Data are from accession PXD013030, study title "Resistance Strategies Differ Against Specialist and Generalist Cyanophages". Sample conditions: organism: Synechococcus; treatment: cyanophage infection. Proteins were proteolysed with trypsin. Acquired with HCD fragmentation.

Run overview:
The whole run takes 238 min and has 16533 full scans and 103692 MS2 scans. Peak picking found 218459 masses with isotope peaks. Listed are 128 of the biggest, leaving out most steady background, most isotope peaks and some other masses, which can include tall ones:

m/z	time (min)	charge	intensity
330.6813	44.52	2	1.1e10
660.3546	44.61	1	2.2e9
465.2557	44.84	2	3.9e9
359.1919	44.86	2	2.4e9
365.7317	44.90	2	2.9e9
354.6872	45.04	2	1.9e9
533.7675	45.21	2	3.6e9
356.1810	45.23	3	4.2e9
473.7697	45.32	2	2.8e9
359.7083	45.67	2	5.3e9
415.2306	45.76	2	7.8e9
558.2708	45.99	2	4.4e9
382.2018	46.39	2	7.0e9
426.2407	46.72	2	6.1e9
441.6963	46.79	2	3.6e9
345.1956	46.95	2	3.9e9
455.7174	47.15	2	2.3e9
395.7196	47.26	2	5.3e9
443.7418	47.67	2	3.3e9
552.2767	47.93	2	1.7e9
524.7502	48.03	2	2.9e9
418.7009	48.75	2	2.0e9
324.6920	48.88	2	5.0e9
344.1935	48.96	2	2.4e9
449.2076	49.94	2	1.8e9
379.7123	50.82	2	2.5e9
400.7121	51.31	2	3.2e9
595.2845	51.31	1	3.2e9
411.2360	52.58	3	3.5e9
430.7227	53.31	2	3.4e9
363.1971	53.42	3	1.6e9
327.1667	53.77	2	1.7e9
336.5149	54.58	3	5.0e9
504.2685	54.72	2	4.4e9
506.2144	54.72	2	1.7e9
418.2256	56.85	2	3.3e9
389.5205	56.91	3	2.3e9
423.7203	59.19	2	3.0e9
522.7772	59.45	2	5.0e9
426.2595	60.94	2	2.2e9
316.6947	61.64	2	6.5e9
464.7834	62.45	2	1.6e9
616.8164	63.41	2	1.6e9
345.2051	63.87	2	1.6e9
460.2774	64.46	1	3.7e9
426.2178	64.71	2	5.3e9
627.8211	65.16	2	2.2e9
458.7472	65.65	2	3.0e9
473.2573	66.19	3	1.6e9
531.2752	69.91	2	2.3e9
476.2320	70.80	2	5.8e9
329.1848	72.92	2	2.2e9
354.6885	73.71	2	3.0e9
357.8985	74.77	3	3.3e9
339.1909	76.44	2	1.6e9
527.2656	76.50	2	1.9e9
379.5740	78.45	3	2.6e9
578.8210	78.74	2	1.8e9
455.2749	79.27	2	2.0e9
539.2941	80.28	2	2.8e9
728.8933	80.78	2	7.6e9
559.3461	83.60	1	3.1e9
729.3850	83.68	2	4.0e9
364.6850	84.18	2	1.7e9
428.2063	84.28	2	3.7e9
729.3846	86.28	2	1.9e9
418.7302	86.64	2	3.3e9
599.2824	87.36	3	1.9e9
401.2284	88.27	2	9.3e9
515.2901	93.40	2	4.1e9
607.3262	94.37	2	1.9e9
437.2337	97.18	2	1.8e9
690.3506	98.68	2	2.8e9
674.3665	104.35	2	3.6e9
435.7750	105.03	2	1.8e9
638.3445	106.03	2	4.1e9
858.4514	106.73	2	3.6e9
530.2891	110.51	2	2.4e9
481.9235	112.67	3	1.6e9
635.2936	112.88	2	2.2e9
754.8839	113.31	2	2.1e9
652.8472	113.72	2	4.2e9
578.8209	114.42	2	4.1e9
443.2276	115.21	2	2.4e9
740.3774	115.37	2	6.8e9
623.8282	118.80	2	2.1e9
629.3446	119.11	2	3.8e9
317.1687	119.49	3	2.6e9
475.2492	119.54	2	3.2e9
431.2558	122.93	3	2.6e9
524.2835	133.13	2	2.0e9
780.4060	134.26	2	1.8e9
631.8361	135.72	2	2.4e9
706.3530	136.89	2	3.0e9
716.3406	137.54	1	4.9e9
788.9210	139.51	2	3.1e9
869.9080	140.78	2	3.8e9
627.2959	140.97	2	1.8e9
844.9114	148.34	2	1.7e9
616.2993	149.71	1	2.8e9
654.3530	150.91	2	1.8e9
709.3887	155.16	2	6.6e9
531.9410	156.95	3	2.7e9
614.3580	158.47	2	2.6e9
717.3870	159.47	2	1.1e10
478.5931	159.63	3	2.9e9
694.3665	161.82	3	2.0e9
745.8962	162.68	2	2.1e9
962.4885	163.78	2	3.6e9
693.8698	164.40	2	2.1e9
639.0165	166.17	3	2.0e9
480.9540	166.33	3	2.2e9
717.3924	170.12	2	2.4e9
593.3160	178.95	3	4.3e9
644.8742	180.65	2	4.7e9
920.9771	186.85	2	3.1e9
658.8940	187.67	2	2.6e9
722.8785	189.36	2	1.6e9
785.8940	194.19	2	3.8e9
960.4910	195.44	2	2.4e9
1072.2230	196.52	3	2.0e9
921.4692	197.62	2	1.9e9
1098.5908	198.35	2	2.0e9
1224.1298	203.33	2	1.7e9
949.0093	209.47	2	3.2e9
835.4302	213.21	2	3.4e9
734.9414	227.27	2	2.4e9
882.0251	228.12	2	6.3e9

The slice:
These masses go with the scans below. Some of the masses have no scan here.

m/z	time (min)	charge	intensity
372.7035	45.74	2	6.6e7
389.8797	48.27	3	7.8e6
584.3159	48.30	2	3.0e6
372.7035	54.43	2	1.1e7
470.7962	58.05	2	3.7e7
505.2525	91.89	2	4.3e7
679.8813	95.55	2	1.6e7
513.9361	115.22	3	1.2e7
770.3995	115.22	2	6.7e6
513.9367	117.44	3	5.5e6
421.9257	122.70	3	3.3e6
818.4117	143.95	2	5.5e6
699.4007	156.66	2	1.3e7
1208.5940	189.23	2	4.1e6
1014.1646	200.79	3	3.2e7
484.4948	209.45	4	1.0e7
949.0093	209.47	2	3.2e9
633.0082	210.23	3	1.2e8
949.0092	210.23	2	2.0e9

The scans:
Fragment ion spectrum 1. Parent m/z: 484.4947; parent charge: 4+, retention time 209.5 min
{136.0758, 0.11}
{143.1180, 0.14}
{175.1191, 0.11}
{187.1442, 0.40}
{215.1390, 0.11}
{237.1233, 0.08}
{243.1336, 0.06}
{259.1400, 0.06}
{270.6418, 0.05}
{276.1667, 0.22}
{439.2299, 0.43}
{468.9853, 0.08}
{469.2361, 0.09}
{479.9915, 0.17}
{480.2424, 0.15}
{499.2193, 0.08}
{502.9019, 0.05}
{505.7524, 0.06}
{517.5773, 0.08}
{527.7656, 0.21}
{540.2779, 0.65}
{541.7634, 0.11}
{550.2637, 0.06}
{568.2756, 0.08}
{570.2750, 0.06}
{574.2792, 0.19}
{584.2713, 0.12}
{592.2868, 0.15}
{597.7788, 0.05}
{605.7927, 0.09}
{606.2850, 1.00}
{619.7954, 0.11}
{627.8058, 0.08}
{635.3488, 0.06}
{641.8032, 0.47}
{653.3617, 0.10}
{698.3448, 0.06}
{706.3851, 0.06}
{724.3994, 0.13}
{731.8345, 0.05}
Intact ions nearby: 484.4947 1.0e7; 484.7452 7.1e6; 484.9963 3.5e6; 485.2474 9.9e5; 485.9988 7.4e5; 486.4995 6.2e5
Putative IDs: {"TLGLPTNAYIEALTYTR + a calcium ion in place of two protons (+37.947 Da) (site open)": "fairly confident"}
Peak assignments: 136.0758 is imm(Y), 175.1191 is y1, 187.1442 is a2, 215.1390 is b2, 259.1400 is y2-17, 270.6418 is y4^2, 276.1667 is y2, 439.2299 is y3, 479.9915 is prec-18^4, 480.2424 is prec-17^4, 540.2779 is y4, 584.2713 is y9^2, 619.7954 is y10^2, 635.3488 is y5-18, 653.3617 is y5, 706.3851 is y6-18, 724.3994 is y6

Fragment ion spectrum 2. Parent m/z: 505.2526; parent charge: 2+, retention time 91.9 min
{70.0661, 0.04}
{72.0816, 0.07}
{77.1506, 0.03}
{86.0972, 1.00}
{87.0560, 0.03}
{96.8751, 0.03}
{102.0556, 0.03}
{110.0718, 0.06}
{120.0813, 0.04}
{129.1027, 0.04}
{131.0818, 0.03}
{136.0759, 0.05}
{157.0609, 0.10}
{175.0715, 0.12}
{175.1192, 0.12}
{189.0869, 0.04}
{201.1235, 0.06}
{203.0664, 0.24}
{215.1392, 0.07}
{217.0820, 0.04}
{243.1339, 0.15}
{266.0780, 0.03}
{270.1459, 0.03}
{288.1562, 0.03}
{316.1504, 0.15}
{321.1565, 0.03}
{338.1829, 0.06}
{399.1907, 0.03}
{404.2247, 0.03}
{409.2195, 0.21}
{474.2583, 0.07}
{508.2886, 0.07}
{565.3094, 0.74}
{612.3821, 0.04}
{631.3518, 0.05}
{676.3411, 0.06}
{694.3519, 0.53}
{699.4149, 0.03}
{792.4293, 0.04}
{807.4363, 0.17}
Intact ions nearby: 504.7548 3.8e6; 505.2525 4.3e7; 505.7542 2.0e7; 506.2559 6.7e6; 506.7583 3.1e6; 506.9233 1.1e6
Putative IDs: {"SDLEGVAYR": "confident"}
Peak assignments: 72.0816 is imm(V), 86.0972 is imm(L/I), 102.0556 is imm(E), 136.0759 is imm(Y), 175.0715 is a2, 175.1192 is y1, 203.0664 is b2, 215.1392 is int(LE-28), 243.1339 is int(LE), 288.1562 is a3, 316.1504 is b3, 321.1565 is y2-17, 338.1829 is y2, 404.2247 is y7^2, 409.2195 is y3, 508.2886 is y4, 565.3094 is y5, 676.3411 is y6-18, 694.3519 is y6, 807.4363 is y7

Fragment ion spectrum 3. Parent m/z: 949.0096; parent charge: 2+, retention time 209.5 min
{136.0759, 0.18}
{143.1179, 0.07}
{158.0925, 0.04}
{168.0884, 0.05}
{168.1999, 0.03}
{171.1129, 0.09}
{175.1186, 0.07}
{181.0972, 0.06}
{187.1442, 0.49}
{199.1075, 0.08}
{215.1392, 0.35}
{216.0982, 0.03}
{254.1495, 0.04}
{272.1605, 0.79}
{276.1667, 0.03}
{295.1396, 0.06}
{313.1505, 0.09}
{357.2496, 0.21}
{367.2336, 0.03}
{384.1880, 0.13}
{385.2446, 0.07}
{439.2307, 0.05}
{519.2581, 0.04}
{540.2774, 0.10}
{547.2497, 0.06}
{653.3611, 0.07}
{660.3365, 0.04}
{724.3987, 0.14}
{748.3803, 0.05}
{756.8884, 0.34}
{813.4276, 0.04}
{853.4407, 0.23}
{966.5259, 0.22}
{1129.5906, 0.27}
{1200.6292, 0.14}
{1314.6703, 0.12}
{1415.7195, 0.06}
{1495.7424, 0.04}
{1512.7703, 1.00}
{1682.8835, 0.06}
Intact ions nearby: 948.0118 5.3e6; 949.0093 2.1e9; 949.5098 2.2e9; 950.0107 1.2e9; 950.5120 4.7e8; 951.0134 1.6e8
Relative to scan 1, this peptide measures about 37.95 Da lighter. Recurring here: scan 1's b2, y1, y2, y3, y4, y5 and y6.
Putative IDs: {"TLGLPTNAYIEALTYTR": "confident"}
Peak assignments: 136.0759 is imm(Y), 143.1179 is int(LG-28), 158.0925 is y1-17, 171.1129 is int(LG), 175.1186 is y1, 181.0972 is int(PT-18), 187.1442 is a2, 199.1075 is int(PT), 215.1392 is b2, 216.0982 is int(TN), 254.1495 is b3-18, 272.1605 is b3, 276.1667 is y2, 295.1396 is int(PTN-18), 313.1505 is int(PTN), 357.2496 is a4, 367.2336 is b4-18, 384.1880 is int(PTNA), 385.2446 is b4, 439.2307 is y3, 540.2774 is y4, 547.2497 is int(PTNAY), 653.3611 is y5, 660.3365 is int(PTNAYI), 724.3987 is y6, 748.3803 is y13-17^2, 756.8884 is y13^2, 813.4276 is y14^2, 853.4407 is y7, 966.5259 is y8, 1129.5906 is y9, 1200.6292 is y10, 1314.6703 is y11, 1415.7195 is y12, 1495.7424 is y13-17, 1512.7703 is y13, 1682.8835 is y15

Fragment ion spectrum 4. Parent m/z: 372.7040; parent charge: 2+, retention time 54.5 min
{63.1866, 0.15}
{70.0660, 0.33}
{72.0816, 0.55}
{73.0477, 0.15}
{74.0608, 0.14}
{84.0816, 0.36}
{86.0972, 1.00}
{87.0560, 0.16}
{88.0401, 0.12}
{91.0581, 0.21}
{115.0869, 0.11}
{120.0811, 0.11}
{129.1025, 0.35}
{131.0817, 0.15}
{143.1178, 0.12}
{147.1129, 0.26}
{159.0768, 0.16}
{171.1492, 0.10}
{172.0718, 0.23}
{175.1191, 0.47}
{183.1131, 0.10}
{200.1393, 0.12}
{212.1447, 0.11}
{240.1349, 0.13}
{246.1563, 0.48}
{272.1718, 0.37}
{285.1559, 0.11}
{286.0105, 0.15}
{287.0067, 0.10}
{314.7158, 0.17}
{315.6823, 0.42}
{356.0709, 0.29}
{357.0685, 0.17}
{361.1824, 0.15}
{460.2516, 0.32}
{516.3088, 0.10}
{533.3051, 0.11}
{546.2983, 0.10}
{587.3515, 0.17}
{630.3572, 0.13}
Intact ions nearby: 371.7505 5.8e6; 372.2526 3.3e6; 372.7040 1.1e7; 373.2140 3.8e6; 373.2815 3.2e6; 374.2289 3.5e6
Putative IDs: {"NGIVDAR": "confident"}
Peak assignments: 72.0816 is imm(V), 86.0972 is imm(L/I), 87.0560 is a1, 88.0401 is imm(D), 172.0718 is b2, 175.1191 is y1, 246.1563 is y2, 285.1559 is b3, 315.6823 is y6^2, 361.1824 is y3, 460.2516 is y4, 630.3572 is y6

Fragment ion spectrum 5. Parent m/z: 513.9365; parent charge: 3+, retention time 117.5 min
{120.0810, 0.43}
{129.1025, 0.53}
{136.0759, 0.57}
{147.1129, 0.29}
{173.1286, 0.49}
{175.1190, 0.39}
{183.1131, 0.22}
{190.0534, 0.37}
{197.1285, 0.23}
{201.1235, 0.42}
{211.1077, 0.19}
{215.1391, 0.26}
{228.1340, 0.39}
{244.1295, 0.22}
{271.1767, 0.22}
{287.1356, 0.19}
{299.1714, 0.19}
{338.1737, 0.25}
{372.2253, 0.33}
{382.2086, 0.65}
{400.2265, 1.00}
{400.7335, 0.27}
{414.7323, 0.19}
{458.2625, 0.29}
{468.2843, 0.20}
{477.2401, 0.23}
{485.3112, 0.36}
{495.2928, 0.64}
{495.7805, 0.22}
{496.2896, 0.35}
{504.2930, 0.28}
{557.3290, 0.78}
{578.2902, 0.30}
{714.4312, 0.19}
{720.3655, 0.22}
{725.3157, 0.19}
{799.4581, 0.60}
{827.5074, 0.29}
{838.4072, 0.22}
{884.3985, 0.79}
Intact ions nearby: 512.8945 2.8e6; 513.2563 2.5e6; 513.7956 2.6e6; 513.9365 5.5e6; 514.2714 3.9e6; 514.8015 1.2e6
Putative IDs: {"KDTLVVGDDTFTTK": "confident"}
Peak assignments: 120.0810 is imm(F), 129.1025 is y1-18, 147.1129 is y1, 244.1295 is b2, 299.1714 is y5^2, 414.7323 is b8^2, 458.2625 is b4, 557.3290 is b5, 884.3985 is y8

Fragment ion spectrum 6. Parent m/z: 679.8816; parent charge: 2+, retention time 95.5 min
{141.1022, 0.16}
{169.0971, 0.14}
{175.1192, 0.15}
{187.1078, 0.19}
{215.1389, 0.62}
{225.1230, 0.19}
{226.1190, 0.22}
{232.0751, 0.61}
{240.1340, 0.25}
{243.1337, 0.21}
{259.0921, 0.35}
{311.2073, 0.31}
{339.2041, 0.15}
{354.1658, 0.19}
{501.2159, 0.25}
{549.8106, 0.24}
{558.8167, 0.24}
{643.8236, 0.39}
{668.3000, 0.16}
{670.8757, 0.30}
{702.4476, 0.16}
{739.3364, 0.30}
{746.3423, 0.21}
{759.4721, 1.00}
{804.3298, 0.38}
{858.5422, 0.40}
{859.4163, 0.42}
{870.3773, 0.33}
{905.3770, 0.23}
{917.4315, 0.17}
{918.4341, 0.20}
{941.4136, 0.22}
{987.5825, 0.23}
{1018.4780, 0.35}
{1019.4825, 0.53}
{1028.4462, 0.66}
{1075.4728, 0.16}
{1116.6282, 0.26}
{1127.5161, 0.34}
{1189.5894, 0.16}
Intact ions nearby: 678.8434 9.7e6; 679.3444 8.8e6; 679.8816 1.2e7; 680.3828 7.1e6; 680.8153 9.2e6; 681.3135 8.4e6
Putative IDs: {"EIEEVGGKVTLK[Carbamidomethyl]": "doubtful", "EIEEVGGK[Carbamidomethyl]VTLK": "doubtful"}
The site of the modification is ambiguous.
Peak assignments, taking the likeliest candidate: 187.1078 is y1-17, 215.1389 is a2, 225.1230 is b2-18, 243.1337 is b2, 354.1658 is b3-18, 501.2159 is b4, 549.8106 is y10-18^2, 558.8167 is y10^2, 670.8757 is prec-18^2, 702.4476 is y6, 759.4721 is y7, 858.5422 is y8, 987.5825 is y9, 1116.6282 is y10

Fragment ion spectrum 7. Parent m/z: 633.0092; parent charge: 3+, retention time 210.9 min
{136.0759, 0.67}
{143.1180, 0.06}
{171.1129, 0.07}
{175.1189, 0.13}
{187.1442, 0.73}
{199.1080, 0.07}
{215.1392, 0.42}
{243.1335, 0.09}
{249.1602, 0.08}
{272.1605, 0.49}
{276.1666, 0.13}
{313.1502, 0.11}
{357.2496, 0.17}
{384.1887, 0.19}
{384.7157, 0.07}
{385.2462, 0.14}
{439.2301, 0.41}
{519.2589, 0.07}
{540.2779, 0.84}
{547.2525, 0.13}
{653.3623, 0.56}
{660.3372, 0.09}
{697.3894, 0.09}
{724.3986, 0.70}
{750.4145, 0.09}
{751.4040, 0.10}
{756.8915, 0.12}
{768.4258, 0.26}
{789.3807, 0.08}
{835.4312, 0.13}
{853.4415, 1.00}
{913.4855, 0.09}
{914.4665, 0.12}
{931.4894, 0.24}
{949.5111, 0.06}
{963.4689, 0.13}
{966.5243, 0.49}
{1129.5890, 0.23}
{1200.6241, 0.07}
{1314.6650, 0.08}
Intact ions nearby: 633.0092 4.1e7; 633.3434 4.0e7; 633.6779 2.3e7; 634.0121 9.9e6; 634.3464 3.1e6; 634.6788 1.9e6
Same neutral mass as scan 3, at another charge. Shared peaks include scan 3's y5, y6, y7, y8, y9, y10, y11 and y13^2.
Putative IDs: {"TLGLPTNAYIEALTYTR": "confident"}
Peak assignments: 136.0759 is imm(Y), 143.1180 is int(LG-28), 171.1129 is int(LG), 175.1189 is y1, 187.1442 is a2, 199.1080 is int(PT), 215.1392 is b2, 243.1335 is int(IE), 272.1605 is b3, 276.1666 is y2, 313.1502 is int(PTN), 357.2496 is a4, 384.1887 is int(PTNA), 385.2462 is b4, 439.2301 is y3, 540.2779 is y4, 547.2525 is int(PTNAY), 653.3623 is y5, 660.3372 is int(PTNAYI), 697.3894 is b7, 724.3986 is y6, 750.4145 is b8-18, 751.4040 is b8-17, 756.8915 is y13^2, 768.4258 is b8, 835.4312 is y7-18, 853.4415 is y7, 913.4855 is b9-18, 914.4665 is b9-17, 931.4894 is b9, 966.5243 is y8, 1129.5890 is y9, 1200.6241 is y10, 1314.6650 is y11

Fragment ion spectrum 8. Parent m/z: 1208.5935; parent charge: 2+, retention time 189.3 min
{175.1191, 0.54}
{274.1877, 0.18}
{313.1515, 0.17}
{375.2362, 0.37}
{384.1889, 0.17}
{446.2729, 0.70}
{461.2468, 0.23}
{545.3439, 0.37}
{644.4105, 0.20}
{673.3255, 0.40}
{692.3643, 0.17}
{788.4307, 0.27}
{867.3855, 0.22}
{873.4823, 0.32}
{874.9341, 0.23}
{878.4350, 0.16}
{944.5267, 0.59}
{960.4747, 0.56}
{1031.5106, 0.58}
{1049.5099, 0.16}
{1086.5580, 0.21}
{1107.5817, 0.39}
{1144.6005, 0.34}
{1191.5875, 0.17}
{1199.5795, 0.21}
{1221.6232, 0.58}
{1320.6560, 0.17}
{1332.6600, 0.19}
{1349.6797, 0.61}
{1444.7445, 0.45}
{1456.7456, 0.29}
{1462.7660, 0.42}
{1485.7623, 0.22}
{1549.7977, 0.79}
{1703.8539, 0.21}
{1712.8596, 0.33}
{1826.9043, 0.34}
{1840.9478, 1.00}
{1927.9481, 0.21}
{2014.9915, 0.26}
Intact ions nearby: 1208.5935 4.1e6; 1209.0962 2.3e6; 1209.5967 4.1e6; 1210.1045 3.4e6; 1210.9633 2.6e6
Putative IDs: {"TASAASTNYSLQNYANDVVATVR": "confident"}
Peak assignments: 175.1191 is y1, 274.1877 is y2, 313.1515 is b4-18, 375.2362 is y3, 384.1889 is b5-18, 446.2729 is y4, 545.3439 is y5, 644.4105 is y6, 867.3855 is b9, 873.4823 is y8, 1107.5817 is y10, 1199.5795 is prec-18^2, 1221.6232 is y11, 1332.6600 is y12-17, 1349.6797 is y12, 1444.7445 is y13-18, 1462.7660 is y13, 1549.7977 is y14, 1712.8596 is y15, 1826.9043 is y16, 1927.9481 is y17, 2014.9915 is y18

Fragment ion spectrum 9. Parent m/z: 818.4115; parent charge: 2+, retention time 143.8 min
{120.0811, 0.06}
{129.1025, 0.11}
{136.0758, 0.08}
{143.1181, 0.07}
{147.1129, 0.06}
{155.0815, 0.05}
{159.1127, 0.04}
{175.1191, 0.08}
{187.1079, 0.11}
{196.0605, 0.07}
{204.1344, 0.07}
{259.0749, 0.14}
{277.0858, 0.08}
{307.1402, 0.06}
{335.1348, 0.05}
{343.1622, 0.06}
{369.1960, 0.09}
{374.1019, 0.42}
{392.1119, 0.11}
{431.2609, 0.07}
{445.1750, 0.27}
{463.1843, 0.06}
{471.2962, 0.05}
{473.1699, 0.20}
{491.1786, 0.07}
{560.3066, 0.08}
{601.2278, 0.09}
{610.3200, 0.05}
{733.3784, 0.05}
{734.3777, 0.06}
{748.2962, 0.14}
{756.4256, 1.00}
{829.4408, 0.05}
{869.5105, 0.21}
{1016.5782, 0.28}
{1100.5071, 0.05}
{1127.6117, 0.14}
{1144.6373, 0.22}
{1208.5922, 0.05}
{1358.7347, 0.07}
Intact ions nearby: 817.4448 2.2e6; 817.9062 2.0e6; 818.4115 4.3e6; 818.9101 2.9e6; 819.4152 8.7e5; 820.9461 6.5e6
Putative IDs: {"EM[Oxidation]DVQFIPVEQGVK as its M+1 isotope": "confident"}
Peak assignments: 120.0811 is imm(F), 129.1025 is y1-18, 147.1129 is y1, 259.0749 is b2-18, 277.0858 is b2, 343.1622 is int(DVQ), 374.1019 is b3-18, 392.1119 is b3, 431.2609 is y4, 463.1843 is a4, 473.1699 is b4-18, 491.1786 is b4, 560.3066 is y5, 601.2278 is b5-18, 610.3200 is int(PVEQGV), 748.2962 is b6-18, 756.4256 is y7, 869.5105 is y8, 1016.5782 is y9, 1127.6117 is y10-17, 1144.6373 is y10, 1358.7347 is y12

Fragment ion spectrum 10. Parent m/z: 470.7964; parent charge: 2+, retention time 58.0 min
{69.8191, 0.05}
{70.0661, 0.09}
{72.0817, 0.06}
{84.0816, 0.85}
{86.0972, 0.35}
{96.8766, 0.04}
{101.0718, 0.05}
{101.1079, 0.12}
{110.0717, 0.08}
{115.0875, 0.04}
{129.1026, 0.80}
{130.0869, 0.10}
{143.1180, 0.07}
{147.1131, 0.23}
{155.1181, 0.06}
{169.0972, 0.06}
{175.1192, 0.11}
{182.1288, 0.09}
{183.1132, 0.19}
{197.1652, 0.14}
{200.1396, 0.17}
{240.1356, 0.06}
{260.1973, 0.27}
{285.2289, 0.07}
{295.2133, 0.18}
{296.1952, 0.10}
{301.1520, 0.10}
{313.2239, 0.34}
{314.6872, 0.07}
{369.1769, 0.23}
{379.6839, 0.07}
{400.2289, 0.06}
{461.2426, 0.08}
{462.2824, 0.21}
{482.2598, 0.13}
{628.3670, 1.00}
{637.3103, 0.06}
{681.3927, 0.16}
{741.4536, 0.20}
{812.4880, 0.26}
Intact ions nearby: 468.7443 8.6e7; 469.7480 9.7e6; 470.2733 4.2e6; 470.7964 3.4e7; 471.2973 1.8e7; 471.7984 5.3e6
Putative IDs: {"KAIPAAEIK": "confident"}
Peak assignments: 70.0661 is imm(P), 84.0816 is imm(K-17), 86.0972 is imm(L/I), 101.1079 is a1, 129.1026 is y1-18, 130.0869 is y1-17, 147.1131 is y1, 169.0972 is int(PA), 182.1288 is b2-18, 183.1132 is b2-17, 200.1396 is b2, 240.1356 is int(PAA), 260.1973 is y2, 285.2289 is a3, 295.2133 is b3-18, 296.1952 is b3-17, 313.2239 is b3, 314.6872 is y6^2, 369.1769 is int(PAAE), 462.2824 is prec-17^2, 482.2598 is int(PAAEI), 628.3670 is y6, 681.3927 is b7, 741.4536 is y7, 812.4880 is y8

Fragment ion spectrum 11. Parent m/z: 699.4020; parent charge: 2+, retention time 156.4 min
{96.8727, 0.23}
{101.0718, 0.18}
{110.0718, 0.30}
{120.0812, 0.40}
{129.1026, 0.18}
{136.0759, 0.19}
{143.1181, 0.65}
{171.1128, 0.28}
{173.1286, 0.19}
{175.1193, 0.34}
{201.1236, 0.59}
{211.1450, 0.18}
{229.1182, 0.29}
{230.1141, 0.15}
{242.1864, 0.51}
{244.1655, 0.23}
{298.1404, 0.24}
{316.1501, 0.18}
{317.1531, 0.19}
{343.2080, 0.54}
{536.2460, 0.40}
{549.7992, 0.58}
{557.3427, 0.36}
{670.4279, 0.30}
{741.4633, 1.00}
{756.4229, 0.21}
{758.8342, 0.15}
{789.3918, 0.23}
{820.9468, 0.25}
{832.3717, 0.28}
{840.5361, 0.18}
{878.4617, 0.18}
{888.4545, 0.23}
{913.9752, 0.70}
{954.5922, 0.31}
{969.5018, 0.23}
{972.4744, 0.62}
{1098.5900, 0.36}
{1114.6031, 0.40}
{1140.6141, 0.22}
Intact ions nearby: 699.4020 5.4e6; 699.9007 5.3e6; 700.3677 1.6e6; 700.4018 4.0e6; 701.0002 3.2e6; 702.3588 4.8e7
Putative IDs: {"VAIC[Carbamidomethyl]NVALTIPAR": "confident"}
Peak assignments: 143.1181 is a2, 171.1128 is b2, 175.1193 is y1, 343.2080 is y3, 557.3427 is y5, 670.4279 is y6, 741.4633 is y7, 840.5361 is y8, 1114.6031 is y10

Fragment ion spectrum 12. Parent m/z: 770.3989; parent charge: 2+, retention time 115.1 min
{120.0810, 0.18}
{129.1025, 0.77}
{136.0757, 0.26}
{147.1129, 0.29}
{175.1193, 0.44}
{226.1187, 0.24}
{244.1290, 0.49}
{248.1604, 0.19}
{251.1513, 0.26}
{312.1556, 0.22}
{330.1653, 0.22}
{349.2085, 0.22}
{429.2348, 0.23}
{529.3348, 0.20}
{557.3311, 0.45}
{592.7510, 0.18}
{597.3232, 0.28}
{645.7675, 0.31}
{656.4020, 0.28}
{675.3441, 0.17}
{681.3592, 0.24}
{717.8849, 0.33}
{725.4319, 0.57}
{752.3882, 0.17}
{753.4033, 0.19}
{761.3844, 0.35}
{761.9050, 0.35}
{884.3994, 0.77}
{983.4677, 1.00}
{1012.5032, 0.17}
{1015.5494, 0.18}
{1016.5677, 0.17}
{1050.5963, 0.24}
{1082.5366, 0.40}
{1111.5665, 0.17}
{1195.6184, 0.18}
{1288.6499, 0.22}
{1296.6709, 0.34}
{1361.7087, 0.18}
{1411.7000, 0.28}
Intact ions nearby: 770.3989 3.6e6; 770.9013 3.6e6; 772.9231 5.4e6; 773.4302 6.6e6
The same neutral mass as scan 5, at another charge, but 2 min earlier. Shared peaks include scan 5's b2, b5, y1 and y8.
Putative IDs: {"KDTLVVGDDTFTTK": "confident"}
Peak assignments: 120.0810 is imm(F), 129.1025 is y1-18, 147.1129 is y1, 226.1187 is b2-18, 244.1290 is b2, 248.1604 is y2, 312.1556 is int(DTL-18), 330.1653 is int(DTL), 349.2085 is y3, 429.2348 is int(DTLV), 529.3348 is a5, 557.3311 is b5, 597.3232 is y5, 656.4020 is b6, 884.3994 is y8, 983.4677 is y9, 1082.5366 is y10, 1195.6184 is y11, 1296.6709 is y12, 1411.7000 is y13

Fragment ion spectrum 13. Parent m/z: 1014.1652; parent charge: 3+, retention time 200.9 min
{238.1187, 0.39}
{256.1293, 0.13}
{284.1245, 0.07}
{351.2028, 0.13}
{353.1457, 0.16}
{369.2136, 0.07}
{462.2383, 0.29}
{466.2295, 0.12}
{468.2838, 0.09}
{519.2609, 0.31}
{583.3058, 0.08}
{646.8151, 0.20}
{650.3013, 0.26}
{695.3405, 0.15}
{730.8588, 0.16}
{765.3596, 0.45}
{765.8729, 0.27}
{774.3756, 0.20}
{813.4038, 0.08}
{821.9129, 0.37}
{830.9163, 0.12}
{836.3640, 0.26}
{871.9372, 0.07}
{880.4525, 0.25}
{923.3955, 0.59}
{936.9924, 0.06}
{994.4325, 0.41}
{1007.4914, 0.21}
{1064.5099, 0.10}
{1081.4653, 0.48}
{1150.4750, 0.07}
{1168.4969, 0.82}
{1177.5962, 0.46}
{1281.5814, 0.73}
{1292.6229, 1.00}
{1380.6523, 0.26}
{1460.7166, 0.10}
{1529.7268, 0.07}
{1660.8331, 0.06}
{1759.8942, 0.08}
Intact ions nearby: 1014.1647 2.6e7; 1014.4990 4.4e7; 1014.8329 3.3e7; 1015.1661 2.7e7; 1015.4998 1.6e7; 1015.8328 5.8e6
Putative IDs: {"SAVANAEHNLGLDPASLVISSASADMGPSMK": "confident"}
Peak assignments: 238.1187 is int(PAS-18), 256.1293 is int(PAS), 284.1245 is int(DPA), 369.2136 is int(PASL), 462.2383 is y4, 468.2838 is int(PASLV), 519.2609 is y5, 646.8151 is b13^2, 650.3013 is y6, 695.3405 is b14^2, 730.8588 is b15^2, 774.3756 is b16^2, 821.9129 is b17-18^2, 830.9163 is b17^2, 836.3640 is y8, 871.9372 is b18-17^2, 880.4525 is b18^2, 923.3955 is y9, 936.9924 is b19^2, 994.4325 is y10, 1007.4914 is b10, 1064.5099 is b11, 1081.4653 is y11, 1168.4969 is y12, 1177.5962 is b12, 1281.5814 is y13, 1292.6229 is b13, 1380.6523 is y14, 1460.7166 is b15, 1529.7268 is b16-18, 1660.8331 is b17, 1759.8942 is b18

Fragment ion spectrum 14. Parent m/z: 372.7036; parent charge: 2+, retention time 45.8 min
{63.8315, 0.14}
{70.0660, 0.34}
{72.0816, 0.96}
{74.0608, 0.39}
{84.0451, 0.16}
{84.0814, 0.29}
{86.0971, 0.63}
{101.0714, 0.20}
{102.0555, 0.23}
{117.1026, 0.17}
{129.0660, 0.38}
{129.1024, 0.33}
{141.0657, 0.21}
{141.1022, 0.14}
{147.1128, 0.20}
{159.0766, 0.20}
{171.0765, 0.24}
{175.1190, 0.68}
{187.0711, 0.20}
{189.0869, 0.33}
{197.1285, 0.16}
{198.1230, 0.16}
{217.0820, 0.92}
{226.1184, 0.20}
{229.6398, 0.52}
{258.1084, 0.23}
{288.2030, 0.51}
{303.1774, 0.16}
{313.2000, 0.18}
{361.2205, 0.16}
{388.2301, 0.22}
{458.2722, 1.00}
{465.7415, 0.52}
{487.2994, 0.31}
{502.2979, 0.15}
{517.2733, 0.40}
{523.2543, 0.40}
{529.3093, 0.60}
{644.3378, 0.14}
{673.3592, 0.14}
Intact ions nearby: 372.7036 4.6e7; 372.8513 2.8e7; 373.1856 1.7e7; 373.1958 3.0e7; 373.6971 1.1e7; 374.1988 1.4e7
Putative IDs: {"VQEGVGR": "tentative"}
Peak assignments: 72.0816 is imm(V), 84.0451 is imm(E-18), 101.0714 is imm(Q), 102.0555 is imm(E), 175.1190 is y1, 313.2000 is y3-18, 388.2301 is y4, 517.2733 is y5

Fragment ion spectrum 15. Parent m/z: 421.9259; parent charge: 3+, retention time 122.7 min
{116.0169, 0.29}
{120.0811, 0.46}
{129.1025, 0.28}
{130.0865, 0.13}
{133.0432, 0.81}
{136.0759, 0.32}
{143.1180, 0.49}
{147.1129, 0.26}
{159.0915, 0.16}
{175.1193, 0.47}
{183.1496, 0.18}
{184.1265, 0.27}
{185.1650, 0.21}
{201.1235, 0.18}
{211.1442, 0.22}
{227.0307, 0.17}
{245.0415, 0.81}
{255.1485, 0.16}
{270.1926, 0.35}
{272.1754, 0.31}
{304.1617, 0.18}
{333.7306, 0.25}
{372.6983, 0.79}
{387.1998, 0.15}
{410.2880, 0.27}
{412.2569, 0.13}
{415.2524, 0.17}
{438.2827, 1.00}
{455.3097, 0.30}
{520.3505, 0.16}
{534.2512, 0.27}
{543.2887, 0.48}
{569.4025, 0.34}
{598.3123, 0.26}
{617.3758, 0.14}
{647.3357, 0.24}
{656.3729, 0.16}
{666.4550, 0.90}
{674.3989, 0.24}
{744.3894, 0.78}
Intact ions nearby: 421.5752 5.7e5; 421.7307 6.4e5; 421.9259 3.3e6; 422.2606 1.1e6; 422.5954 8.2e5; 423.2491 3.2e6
Putative IDs: {"RLPAC[Carbamidomethyl]PPLLVK": "confident"}
Peak assignments: 129.1025 is y1-18, 130.0865 is y1-17, 133.0432 is imm(C(cam)), 147.1129 is y1, 175.1193 is b3-18^2, 184.1265 is b3^2, 270.1926 is b2, 333.7306 is y6^2, 410.2880 is a4, 438.2827 is b4, 520.3505 is int(PPLLV), 569.4025 is y5, 598.3123 is b5, 666.4550 is y6

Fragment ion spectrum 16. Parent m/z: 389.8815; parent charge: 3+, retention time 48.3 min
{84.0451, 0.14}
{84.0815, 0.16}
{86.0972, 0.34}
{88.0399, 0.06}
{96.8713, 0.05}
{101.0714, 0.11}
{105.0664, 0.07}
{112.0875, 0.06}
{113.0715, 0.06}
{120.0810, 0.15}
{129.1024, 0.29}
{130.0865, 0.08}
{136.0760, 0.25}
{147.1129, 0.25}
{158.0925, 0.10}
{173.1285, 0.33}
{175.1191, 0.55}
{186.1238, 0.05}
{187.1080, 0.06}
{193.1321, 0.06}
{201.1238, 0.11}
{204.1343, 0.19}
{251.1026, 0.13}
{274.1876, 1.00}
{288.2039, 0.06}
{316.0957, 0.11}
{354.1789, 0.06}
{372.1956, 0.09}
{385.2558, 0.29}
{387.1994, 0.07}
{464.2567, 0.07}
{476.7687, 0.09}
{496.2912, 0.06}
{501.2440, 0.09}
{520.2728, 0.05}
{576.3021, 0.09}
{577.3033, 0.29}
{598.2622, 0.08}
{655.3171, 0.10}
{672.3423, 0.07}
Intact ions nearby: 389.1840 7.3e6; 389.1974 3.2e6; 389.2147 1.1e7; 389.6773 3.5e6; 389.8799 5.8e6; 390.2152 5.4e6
Putative IDs: {"SQRPADQPLR": "confident"}
Peak assignments: 84.0451 is imm(Q-17), 86.0972 is imm(L/I), 88.0399 is imm(D), 101.0714 is imm(Q), 112.0875 is imm(R-17), 158.0925 is y1-17, 175.1191 is y1, 193.1321 is y3^2, 288.2039 is y2, 372.1956 is b3, 385.2558 is y3, 476.7687 is y8^2, 496.2912 is y4-17, 655.3171 is b6

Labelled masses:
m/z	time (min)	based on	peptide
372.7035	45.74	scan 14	VQEGVGR (uncertain)
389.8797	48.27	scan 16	SQRPADQPLR
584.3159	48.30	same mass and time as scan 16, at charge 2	SQRPADQPLR
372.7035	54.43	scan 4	NGIVDAR
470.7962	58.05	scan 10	KAIPAAEIK
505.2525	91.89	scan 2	SDLEGVAYR
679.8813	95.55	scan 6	EIEEVGGKVTLK[Carbamidomethyl] (only a guess)
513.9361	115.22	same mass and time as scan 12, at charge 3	KDTLVVGDDTFTTK
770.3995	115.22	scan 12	KDTLVVGDDTFTTK
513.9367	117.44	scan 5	KDTLVVGDDTFTTK
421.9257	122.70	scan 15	RLPAC[Carbamidomethyl]PPLLVK
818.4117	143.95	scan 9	EM[Oxidation]DVQFIPVEQGVK as its M+1 isotope
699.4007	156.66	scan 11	VAIC[Carbamidomethyl]NVALTIPAR
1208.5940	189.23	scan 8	TASAASTNYSLQNYANDVVATVR
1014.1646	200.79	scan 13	SAVANAEHNLGLDPASLVISSASADMGPSMK
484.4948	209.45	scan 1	TLGLPTNAYIEALTYTR, carrying a calcium ion in place of two protons (+37.947 Da) at an undetermined site
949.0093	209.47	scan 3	TLGLPTNAYIEALTYTR
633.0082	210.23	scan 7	TLGLPTNAYIEALTYTR
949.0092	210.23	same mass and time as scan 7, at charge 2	TLGLPTNAYIEALTYTR